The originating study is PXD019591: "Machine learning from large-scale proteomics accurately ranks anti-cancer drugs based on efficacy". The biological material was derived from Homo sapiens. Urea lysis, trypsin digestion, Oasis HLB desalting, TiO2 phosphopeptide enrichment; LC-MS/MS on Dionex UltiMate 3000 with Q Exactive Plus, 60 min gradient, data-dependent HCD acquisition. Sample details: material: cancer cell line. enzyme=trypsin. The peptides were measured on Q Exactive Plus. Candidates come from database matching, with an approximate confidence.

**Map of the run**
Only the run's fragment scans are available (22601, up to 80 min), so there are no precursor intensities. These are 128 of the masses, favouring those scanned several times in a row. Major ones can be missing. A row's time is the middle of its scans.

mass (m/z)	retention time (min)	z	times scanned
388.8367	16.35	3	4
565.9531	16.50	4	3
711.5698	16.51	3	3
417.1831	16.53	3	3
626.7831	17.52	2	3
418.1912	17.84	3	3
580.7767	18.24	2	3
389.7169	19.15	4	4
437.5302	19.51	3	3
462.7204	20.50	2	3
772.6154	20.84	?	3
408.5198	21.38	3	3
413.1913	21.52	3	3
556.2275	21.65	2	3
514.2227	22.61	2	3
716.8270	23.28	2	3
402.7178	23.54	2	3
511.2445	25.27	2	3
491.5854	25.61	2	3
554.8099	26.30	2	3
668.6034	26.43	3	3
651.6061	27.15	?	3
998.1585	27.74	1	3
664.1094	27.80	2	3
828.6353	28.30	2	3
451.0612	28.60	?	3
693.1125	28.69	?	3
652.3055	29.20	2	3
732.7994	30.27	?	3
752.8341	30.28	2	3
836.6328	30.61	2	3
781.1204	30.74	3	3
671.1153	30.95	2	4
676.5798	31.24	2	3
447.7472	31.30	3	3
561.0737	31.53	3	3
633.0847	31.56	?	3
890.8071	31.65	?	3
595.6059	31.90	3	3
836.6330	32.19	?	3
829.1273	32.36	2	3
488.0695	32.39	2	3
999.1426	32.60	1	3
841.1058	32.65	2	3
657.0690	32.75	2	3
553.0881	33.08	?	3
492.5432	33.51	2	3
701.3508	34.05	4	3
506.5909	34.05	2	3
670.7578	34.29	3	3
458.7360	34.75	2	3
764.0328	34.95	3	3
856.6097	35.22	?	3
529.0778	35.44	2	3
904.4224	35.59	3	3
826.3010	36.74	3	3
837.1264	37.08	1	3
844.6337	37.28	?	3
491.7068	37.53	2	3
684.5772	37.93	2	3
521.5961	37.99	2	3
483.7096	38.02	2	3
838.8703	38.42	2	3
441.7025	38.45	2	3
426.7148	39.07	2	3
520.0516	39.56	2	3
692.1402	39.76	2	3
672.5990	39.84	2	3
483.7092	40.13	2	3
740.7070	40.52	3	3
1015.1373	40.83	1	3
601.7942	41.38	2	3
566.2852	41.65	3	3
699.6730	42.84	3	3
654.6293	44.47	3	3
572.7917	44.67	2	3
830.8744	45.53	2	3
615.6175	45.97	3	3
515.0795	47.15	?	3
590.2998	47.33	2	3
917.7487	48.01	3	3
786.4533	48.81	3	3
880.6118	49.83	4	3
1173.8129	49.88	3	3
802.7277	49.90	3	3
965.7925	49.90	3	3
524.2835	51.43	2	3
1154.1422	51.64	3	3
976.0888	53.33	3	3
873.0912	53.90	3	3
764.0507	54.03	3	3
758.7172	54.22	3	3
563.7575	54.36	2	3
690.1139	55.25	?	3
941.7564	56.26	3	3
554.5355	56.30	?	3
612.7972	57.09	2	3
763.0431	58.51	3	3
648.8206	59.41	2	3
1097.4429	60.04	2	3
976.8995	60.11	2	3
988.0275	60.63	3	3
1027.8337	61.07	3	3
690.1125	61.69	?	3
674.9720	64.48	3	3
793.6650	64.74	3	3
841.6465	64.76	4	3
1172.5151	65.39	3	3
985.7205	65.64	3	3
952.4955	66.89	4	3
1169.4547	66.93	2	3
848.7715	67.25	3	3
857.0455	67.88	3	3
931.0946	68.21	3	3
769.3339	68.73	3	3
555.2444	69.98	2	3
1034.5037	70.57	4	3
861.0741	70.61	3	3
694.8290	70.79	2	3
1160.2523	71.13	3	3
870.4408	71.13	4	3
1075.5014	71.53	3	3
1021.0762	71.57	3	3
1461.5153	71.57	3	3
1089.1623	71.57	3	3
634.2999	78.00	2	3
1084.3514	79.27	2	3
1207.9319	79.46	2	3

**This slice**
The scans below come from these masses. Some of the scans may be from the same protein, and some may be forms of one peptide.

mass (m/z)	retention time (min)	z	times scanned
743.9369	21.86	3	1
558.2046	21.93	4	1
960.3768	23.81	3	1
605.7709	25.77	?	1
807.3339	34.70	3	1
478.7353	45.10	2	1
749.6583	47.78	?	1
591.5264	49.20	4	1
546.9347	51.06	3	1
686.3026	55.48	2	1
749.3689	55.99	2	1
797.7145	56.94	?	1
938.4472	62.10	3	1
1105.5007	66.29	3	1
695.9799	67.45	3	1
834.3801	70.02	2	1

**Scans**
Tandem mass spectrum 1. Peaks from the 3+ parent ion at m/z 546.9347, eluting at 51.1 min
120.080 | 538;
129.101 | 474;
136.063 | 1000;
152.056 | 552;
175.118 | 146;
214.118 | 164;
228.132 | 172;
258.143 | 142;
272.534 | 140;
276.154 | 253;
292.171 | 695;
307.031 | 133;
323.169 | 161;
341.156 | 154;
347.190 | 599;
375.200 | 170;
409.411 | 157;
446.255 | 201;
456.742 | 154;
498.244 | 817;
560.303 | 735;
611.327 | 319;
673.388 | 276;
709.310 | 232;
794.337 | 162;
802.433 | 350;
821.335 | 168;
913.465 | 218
Best hit: KGGS[+79.9663]WIQEINVAEK (0.99)
Fragment assignments: 498.244: b5-H3PO4+, 560.303: y5+, 347.190: y3+, 129.101: y1-H2O+, 802.433: y7+, 611.327: b6-H3PO4+, 673.388: y6+, 276.154: y2+, 709.310: b6+, 913.465: y8-NH3+, 446.255: y4+, 228.132: int IN, 214.118: int NV, 456.742: y8-H2O++, 258.143: y2-H2O+

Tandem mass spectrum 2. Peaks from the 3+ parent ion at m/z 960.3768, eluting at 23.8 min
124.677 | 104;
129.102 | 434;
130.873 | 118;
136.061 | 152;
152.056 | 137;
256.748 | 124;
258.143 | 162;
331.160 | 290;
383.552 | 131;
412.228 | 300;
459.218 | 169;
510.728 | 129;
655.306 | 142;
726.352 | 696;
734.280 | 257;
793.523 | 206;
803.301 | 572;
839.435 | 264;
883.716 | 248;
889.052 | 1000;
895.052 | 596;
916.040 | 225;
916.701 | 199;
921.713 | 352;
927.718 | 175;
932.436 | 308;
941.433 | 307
Best hit: KSDGAC[+57.0215]DS[+79.9663]PSSDKENS[+79.9663]SQIAQDHQK (0.25); KSDGAC[+57.0215]DS[+79.9663]PSS[+79.9663]DKENSSQIAQDHQK (0.20); KSDGAC[+57.0215]DS[+79.9663]PS[+79.9663]SDKENSSQIAQDHQK (0.20); KSDGAC[+57.0215]DS[+79.9663]PSSDKENSS[+79.9663]QIAQDHQK (0.20); something unlisted (0.15)
Fragment assignments (first sequence): 726.352: y6+, 803.301: b8-H3PO4+, 129.102: y1-H2O+, 412.228: y3+, 331.160: b3+, 839.435: y7+, 734.280: b7+, 927.718: prec-H3PO4+++, 459.218: b5+, 258.143: y2-NH3+, 655.306: y5+

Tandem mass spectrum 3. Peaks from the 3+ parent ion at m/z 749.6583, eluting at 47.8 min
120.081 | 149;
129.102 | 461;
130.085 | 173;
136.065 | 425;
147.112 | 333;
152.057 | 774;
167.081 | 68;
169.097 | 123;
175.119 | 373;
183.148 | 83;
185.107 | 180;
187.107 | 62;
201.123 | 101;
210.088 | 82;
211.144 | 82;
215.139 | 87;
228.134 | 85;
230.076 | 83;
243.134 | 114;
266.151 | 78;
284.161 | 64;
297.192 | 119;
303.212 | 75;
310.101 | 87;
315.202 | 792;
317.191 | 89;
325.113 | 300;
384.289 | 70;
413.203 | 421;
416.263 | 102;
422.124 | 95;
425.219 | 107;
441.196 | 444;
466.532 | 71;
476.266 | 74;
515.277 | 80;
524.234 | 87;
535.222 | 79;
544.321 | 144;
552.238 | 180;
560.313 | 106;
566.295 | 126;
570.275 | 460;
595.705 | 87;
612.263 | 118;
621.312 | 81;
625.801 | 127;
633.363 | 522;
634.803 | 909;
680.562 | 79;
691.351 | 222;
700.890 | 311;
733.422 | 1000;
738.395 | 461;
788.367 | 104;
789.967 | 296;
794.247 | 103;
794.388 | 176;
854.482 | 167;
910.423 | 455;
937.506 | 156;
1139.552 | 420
Best hit: [-17.0265]-QSLS[+79.9663]SADNLESDAQGHQVAAR (0.35); [-17.0265]-QS[+79.9663]LSSADNLESDAQGHQVAAR (0.30); [-17.0265]-QSLSS[+79.9663]ADNLESDAQGHQVAAR (0.25)
Fragment assignments (first sequence): 634.803: y12++, 738.395: y7+, 570.275: y11++, 1139.552: y11+, 175.119: y1+, 691.351: y13++, 937.506: y9+, 544.321: y5+, 625.801: y12-H2O++, 425.219: y8-NH3++, 416.263: y4+, 317.191: y3+, 284.161: a3+

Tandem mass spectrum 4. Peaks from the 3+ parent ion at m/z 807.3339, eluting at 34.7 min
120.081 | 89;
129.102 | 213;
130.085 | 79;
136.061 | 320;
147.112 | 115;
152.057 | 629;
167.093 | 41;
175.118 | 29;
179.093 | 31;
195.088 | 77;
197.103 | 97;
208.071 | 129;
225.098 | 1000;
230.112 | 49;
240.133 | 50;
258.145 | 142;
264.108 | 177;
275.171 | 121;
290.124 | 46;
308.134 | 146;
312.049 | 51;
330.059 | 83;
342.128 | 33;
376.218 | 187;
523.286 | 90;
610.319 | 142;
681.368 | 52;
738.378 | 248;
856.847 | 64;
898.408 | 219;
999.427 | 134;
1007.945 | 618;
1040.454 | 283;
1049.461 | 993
Best hit: SHT[+79.9663]GERPFQC[+57.0215]NQC[+57.0215]GASFTQK (0.99)
Fragment assignments: 225.098: b2+, 1049.461: y18-H3PO4++, 1007.945: y17++, 738.378: y7+, 898.408: y8+, 129.102: y1-H2O+, 376.218: y3+, 308.134: b3-H3PO4+, 610.319: y5+, 258.145: y2-NH3+, 999.427: y17-NH3++, 275.171: y2+, 147.112: y1+, 197.103: a2+, 523.286: y4+, 120.081: immonium F, 130.085: y1-NH3+, 856.847: b15-H3PO4++, 230.112: int TQ

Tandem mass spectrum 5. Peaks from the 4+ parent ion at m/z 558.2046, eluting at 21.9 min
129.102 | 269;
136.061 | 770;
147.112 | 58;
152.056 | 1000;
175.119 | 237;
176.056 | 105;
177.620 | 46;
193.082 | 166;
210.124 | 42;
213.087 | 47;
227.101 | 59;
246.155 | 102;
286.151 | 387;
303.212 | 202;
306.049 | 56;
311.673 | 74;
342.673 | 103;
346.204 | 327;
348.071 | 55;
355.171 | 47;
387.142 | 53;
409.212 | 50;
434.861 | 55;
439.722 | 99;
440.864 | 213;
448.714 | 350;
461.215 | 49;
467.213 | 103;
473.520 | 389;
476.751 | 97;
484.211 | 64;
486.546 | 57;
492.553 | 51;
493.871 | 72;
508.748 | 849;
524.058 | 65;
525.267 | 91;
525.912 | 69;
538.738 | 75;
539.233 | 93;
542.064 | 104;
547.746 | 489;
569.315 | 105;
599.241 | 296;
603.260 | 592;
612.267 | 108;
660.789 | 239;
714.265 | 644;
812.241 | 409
Best hit: RES[+79.9663]EDDPES[+79.9663]EPDDHEKR (0.99)
Fragment assignments: 714.265: b6-H3PO4+, 547.746: y9-H3PO4++, 812.241: b6+, 473.520: y11+++, 286.151: b2+, 448.714: y7++, 599.241: b5-H3PO4+, 660.789: y11-H3PO4++, 175.119: y1+, 303.212: y2+, 612.267: y10-H3PO4++, 569.315: y4+, 342.673: y5++, 484.211: b4-H3PO4+, 227.101: int PE, 355.171: b3-H3PO4+, 213.087: int DP

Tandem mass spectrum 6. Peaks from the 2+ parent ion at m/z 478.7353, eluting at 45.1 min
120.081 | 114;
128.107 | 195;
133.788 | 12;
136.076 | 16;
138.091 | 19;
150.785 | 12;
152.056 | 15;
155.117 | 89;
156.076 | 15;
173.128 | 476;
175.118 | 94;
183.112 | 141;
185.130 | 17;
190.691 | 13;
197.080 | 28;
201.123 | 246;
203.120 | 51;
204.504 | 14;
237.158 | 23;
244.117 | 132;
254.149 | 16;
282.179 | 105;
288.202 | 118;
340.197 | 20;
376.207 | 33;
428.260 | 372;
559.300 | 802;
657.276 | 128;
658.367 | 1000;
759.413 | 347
Best hit: VTVMAS[+79.9663]LR (0.95)
Fragment assignments: 658.367: y6-H3PO4+, 559.300: y5-H3PO4+, 173.128: a2+, 428.260: y4-H3PO4+, 759.413: y7-H3PO4+, 201.123: b2+, 183.112: b2-H2O+, 657.276: y5+, 288.202: y2+, 282.179: b3-H2O+, 175.118: y1+

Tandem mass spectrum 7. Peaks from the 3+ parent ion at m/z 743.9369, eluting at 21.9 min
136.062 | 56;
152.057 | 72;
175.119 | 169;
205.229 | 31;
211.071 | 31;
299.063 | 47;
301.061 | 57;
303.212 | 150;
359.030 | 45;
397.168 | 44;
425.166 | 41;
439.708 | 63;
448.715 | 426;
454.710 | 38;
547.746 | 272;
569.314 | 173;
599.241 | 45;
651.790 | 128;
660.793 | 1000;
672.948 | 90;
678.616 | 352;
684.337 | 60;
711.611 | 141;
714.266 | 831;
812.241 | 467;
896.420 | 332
Same neutral mass as scan 5, at another charge and at about the same time. Recurring here: that scan's b6+, y1+, y2+, y4+ and y7++.
Best hit: RES[+79.9663]EDDPES[+79.9663]EPDDHEKR (0.99)
Fragment assignments: 660.793: y11-H3PO4++, 714.266: b6-H3PO4+, 812.241: b6+, 448.715: y7++, 896.420: y7+, 547.746: y9-H3PO4++, 569.314: y4+, 175.119: y1+, 303.212: y2+, 439.708: y7-H2O++, 684.337: y5+, 599.241: b5-H3PO4+

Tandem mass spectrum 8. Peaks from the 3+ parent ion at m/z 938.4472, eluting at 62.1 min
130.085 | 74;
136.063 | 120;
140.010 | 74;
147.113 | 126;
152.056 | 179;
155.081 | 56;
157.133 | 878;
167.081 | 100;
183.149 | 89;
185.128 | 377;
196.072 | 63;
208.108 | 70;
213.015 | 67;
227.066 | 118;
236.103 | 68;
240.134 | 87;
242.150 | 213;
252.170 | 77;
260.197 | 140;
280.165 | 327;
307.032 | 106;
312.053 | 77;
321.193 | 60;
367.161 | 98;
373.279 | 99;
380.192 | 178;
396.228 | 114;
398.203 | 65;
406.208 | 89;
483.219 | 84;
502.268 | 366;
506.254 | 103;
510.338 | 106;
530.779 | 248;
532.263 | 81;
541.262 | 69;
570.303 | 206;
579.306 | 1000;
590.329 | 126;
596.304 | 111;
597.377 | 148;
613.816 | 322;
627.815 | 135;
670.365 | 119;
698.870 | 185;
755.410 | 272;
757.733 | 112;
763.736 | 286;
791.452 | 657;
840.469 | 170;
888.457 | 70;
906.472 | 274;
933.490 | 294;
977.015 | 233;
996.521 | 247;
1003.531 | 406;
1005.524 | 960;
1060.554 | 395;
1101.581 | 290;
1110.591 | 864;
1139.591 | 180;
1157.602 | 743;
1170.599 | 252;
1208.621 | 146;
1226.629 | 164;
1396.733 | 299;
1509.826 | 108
Best hit: AIGS[+79.9663]S[+79.9663]PLGSGEGLLGLSPGPN[+0.9840]GHSHLLK (0.75); something unlisted (0.25)
Fragment assignments: 579.306: y11++, 1005.524: y21-H2O++, 157.133: a2+, 1110.591: y23-H2O++, 1157.602: y11+, 791.452: y7+, 1003.531: y9+, 1060.554: y10+, 185.128: b2+, 502.268: y9++, 613.816: y12-H2O++, 1396.733: y14-H2O+, 933.490: y19-H2O++, 906.472: y8+, 755.410: y15-H2O++, 530.779: y10++, 977.015: y20-H2O++, 242.150: b3+, 570.303: y11-H2O++, 698.870: y14-H2O++, 1139.591: y11-H2O+, 840.469: y17-H2O++, 1226.629: y12-H2O+, 597.377: y5+, 260.197: y2+, 147.113: y1+, 670.365: y13-H2O++, 396.228: y7++, 1509.826: y15-H2O+, 510.338: y4+, 373.279: y3+, 367.161: int PGPN[+0.9840], 130.085: y1-NH3+, 888.457: y8-H2O+, 541.262: int PLGSGE, 155.081: int PG

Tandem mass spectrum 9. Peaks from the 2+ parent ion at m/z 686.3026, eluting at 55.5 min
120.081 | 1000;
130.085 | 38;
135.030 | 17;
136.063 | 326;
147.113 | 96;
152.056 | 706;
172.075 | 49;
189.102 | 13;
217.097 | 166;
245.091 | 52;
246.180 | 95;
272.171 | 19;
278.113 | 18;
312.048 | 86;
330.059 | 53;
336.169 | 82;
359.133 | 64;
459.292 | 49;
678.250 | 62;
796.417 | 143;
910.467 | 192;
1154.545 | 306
Best hit: FS[+79.9663]FNSSYNVVK (0.99)
Fragment assignments: 120.081: immonium F, 910.467: y8+, 217.097: b2-H3PO4+, 796.417: y7+, 147.113: y1+, 246.180: y2+, 459.292: y4+, 130.085: y1-NH3+, 278.113: int YN

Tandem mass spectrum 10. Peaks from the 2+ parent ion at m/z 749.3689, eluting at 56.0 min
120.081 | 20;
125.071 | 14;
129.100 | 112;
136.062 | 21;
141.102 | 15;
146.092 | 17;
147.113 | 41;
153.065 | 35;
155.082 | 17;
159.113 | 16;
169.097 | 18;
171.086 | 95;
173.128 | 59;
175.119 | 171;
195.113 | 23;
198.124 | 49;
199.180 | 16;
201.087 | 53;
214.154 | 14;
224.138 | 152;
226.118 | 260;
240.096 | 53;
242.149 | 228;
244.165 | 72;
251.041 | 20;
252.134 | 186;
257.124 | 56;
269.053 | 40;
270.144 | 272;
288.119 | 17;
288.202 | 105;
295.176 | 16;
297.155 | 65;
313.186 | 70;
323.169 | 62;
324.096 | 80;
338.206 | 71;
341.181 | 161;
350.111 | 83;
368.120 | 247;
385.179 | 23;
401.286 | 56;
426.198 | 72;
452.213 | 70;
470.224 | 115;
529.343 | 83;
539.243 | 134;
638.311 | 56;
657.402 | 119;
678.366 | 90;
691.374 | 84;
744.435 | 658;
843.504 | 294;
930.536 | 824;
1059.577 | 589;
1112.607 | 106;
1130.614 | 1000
Best hit: S[+79.9663]TVAESVSQQILR (0.80); ST[+79.9663]VAESVSQQILR (0.15)
Fragment assignments (first sequence): 1130.614: y10+, 930.536: y8+, 744.435: y6+, 1059.577: y9+, 843.504: y7+, 270.144: b3-H3PO4+, 368.120: b3+, 242.149: int QI, 175.119: y1+, 341.181: b4-H3PO4+, 657.402: y5+, 470.224: b5-H3PO4+, 1112.607: y10-H2O+, 288.202: y2+, 529.343: y4+, 350.111: b3-H2O+, 401.286: y3+, 257.124: int QQ, 201.087: int AE, 269.053: b2+, 251.041: b2-H2O+, 288.119: int AES, 214.154: int QI-CO

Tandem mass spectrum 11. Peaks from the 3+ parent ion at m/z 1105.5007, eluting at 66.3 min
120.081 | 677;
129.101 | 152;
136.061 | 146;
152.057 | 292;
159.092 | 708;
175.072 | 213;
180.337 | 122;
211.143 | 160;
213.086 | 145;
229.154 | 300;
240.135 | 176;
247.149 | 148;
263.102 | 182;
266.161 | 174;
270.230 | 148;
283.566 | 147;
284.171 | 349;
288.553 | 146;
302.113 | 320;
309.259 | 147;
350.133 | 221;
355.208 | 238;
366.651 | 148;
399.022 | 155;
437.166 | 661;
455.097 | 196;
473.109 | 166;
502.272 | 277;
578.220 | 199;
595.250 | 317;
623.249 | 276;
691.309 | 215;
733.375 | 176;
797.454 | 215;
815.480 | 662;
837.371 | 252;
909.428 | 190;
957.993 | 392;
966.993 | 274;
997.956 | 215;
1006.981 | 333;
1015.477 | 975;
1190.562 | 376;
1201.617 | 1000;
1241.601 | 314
Best hit: SSFDWLTGSSTDPLVDHTS[+79.9663]PSSDSLLFAHK (0.80); SSFDWLTGSSTDPLVDHT[+79.9663]SPSSDSLLFAHK (0.10)
Fragment assignments (first sequence): 1201.617: y11+, 159.092: immonium W, 120.081: immonium F, 815.480: y7+, 437.166: b4+, 1190.562: y23-H3PO4++, 284.171: y2+, 1006.981: y18-H2O++, 302.113: int DW, 595.250: a5+, 502.272: y4+, 623.249: b5+, 966.993: y18-H3PO4++, 837.371: b7+, 355.208: y3+, 350.133: int SFD, 797.454: y7-H2O+, 175.072: b2+, 263.102: int FD, 266.161: y2-H2O+, 211.143: int PL, 129.101: y1-H2O+, 213.086: int DP

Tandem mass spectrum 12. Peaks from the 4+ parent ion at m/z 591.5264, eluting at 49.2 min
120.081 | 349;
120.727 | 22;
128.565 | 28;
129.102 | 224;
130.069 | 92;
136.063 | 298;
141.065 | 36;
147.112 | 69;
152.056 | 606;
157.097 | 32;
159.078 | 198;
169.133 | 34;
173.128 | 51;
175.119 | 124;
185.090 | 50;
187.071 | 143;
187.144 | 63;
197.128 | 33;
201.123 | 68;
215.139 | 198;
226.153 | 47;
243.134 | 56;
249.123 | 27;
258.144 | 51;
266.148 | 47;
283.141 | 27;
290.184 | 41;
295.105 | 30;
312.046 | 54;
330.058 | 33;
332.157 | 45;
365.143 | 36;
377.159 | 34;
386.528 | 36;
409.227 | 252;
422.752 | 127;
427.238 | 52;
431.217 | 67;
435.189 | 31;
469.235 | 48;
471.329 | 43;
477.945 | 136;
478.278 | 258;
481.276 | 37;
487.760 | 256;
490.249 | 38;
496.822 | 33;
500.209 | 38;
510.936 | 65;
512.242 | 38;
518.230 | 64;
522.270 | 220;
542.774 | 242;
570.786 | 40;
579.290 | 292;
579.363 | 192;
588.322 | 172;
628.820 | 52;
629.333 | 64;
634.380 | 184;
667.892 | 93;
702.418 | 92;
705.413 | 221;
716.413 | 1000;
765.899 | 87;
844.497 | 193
Best hit: DAFTTIC[+57.0215]TVVNS[+79.9663]PGDAPKPHR (0.99)
Fragment assignments: 120.081: immonium F, 579.290: y11-H3PO4++, 487.760: y9++, 409.227: y3+, 705.413: y6+, 522.270: y10-H3PO4++, 159.078: a2+, 634.380: y5+, 187.071: b2+, 175.119: y1+, 435.189: b4+

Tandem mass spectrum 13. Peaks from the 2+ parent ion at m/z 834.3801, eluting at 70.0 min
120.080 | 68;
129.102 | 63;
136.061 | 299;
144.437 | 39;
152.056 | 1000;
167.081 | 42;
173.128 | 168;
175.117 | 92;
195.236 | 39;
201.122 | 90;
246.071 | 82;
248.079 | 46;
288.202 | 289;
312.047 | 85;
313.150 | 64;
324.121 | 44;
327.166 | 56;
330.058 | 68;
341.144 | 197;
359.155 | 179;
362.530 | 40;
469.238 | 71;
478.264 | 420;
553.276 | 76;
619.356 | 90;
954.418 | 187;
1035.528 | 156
Best hit: unidentified

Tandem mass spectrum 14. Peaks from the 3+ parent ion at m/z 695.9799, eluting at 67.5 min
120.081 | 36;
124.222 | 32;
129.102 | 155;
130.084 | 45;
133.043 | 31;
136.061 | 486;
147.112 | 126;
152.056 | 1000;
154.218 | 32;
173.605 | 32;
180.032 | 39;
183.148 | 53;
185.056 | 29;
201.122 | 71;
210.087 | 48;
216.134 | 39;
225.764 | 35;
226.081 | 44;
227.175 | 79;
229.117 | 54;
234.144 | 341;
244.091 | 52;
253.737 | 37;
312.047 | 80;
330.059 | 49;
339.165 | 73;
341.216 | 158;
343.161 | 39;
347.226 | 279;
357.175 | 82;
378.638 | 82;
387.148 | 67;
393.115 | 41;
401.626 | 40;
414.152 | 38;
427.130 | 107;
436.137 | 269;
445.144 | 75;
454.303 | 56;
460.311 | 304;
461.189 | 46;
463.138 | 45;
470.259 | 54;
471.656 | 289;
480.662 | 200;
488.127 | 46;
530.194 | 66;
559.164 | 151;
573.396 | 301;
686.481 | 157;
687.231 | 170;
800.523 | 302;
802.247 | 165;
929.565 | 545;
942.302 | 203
Best hit: S[+79.9663]NHS[+79.9663]AQDSAVENLLLLSK (0.99)
Fragment assignments: 929.565: y8+, 234.144: y2+, 460.311: y4+, 800.523: y7+, 573.396: y5+, 347.226: y3+, 480.662: b9-H3PO4++, 802.247: b7-H3PO4+, 341.216: int NLL, 686.481: y6+, 129.102: y1-H2O+, 559.164: b5-H3PO4+, 147.112: y1+, 357.175: int ENL, 227.175: int LL, 445.144: b8-H3PO4++, 339.165: int ENL-H2O, 201.122: int LS, 530.194: b10-H3PO4++, 454.303: int NLLL, 470.259: int ENLL, 229.117: int VE, 244.091: int QD, 488.127: b4-H3PO4+, 130.084: y1-NH3+, 401.626: b7-H3PO4++, 216.134: y2-H2O+, 343.161: int VEN

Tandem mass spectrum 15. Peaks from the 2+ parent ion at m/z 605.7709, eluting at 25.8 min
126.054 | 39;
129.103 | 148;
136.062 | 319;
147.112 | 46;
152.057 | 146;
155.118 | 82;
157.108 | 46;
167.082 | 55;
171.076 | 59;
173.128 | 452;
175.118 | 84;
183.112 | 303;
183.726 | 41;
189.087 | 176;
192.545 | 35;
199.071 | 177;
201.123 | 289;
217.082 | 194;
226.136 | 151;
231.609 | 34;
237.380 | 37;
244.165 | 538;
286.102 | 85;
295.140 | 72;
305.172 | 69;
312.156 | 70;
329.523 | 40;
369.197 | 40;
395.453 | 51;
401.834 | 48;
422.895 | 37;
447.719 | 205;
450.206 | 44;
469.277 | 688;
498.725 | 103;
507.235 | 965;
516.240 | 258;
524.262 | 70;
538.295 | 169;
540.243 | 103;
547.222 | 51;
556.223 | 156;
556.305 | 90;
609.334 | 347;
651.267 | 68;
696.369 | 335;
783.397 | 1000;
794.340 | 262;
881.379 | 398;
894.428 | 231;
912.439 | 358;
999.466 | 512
Best hit: LSESSAS[+79.9663]PQPK (0.98)
Fragment assignments: 783.397: y8-H3PO4+, 469.277: y4+, 244.165: y2+, 999.466: y10-H3PO4+, 173.128: a2+, 881.379: y8+, 912.439: y9-H3PO4+, 609.334: y6-H3PO4+, 696.369: y7-H3PO4+, 183.112: b2-H2O+, 201.123: b2+, 794.340: y7+, 217.082: int SE, 199.071: int SE-H2O, 189.087: int SE-CO, 538.295: y5-H3PO4+, 129.103: y1-H2O+, 312.156: b3-H2O+, 305.172: y6-H3PO4++, 147.112: y1+

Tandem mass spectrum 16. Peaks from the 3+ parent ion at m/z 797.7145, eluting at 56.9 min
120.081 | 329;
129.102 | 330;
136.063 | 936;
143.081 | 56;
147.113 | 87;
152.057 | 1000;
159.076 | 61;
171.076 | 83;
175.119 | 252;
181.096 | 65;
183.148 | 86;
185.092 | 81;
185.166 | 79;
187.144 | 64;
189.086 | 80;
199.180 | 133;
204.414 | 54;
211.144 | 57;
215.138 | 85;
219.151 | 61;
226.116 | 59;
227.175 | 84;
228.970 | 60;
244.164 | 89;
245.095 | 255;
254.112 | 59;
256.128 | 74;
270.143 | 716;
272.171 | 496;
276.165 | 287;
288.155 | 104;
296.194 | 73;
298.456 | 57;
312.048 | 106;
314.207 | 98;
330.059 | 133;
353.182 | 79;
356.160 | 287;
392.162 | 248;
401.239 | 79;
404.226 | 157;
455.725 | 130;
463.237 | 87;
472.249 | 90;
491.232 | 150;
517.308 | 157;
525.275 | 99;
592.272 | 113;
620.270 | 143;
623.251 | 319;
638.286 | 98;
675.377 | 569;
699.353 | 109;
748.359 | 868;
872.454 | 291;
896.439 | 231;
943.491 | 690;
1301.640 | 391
Best hit: STVLTPM[+15.9949]FVETQAS[+79.9663]QGTLQTR (0.99)
Fragment assignments: 270.143: b3-H2O+, 943.491: y9-H3PO4+, 675.377: y6+, 1301.640: y12-H3PO4+, 120.081: immonium F, 872.454: y8-H3PO4+, 276.165: y2+, 175.119: y1+, 392.162: int PM[+15.9949]F, 896.439: y16-H3PO4++, 404.226: y3+, 517.308: y4+, 491.232: int PM[+15.9949]FV, 620.270: int PM[+15.9949]FVE, 288.155: b3+, 314.207: int TVL, 472.249: y9-H3PO4++, 171.076: b2-H2O+, 189.086: b2+, 401.239: b4+, 296.194: int TVL-H2O

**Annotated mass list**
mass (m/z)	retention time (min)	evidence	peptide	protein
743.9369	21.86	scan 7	RES[+79.9663]EDDPES[+79.9663]EPDDHEKR	GCFC2
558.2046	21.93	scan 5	RES[+79.9663]EDDPES[+79.9663]EPDDHEKR	GCFC2
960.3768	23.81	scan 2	KSDGAC[+57.0215]DS[+79.9663]PSSDKENS[+79.9663]SQIAQDHQK (only a guess)	BAZ1B, if the peptide is right
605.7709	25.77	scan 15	LSESSAS[+79.9663]PQPK	MSL3
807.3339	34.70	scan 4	SHT[+79.9663]GERPFQC[+57.0215]NQC[+57.0215]GASFTQK	IKZF1 (or a close relative)
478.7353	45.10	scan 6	VTVMAS[+79.9663]LR	PRKDC
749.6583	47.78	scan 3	[-17.0265]-QSLS[+79.9663]SADNLESDAQGHQVAAR (site uncertain)	ARFGEF2
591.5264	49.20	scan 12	DAFTTIC[+57.0215]TVVNS[+79.9663]PGDAPKPHR	RAI1
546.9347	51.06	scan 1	KGGS[+79.9663]WIQEINVAEK	PRKDC
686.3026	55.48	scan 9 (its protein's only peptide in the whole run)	FS[+79.9663]FNSSYNVVK	SFR1 (rests on one peptide)
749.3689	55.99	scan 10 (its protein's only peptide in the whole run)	S[+79.9663]TVAESVSQQILR (site uncertain)	RPS19BP1 (rests on one peptide)
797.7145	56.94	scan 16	STVLTPM[+15.9949]FVETQAS[+79.9663]QGTLQTR	PRKDC
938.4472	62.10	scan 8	AIGS[+79.9663]S[+79.9663]PLGSGEGLLGLSPGPN[+0.9840]GHSHLLK (uncertain)	RAVER1 (or a close relative), if the peptide is right
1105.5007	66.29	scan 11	SSFDWLTGSSTDPLVDHTS[+79.9663]PSSDSLLFAHK (site uncertain)	PRKDC
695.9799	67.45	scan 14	S[+79.9663]NHS[+79.9663]AQDSAVENLLLLSK	IKZF1
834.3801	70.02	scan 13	unknown	-

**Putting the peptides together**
- Scans 1, 6, 11 and 16: 4 peptides of DNA-dependent protein kinase catalytic subunit (PRKDC, P78527). These scans cover residues 2599-2619, 2654-2683, 3726-3733 and 4023-4036 of its 4128 residues.
- Scans 4 and 14: 2 peptides of DNA-binding protein Ikaros (IKZF1, Q13422). These scans cover residues 138-157 and 361-378 of its 519 residues. 1 of the peptides could also come from a close relative.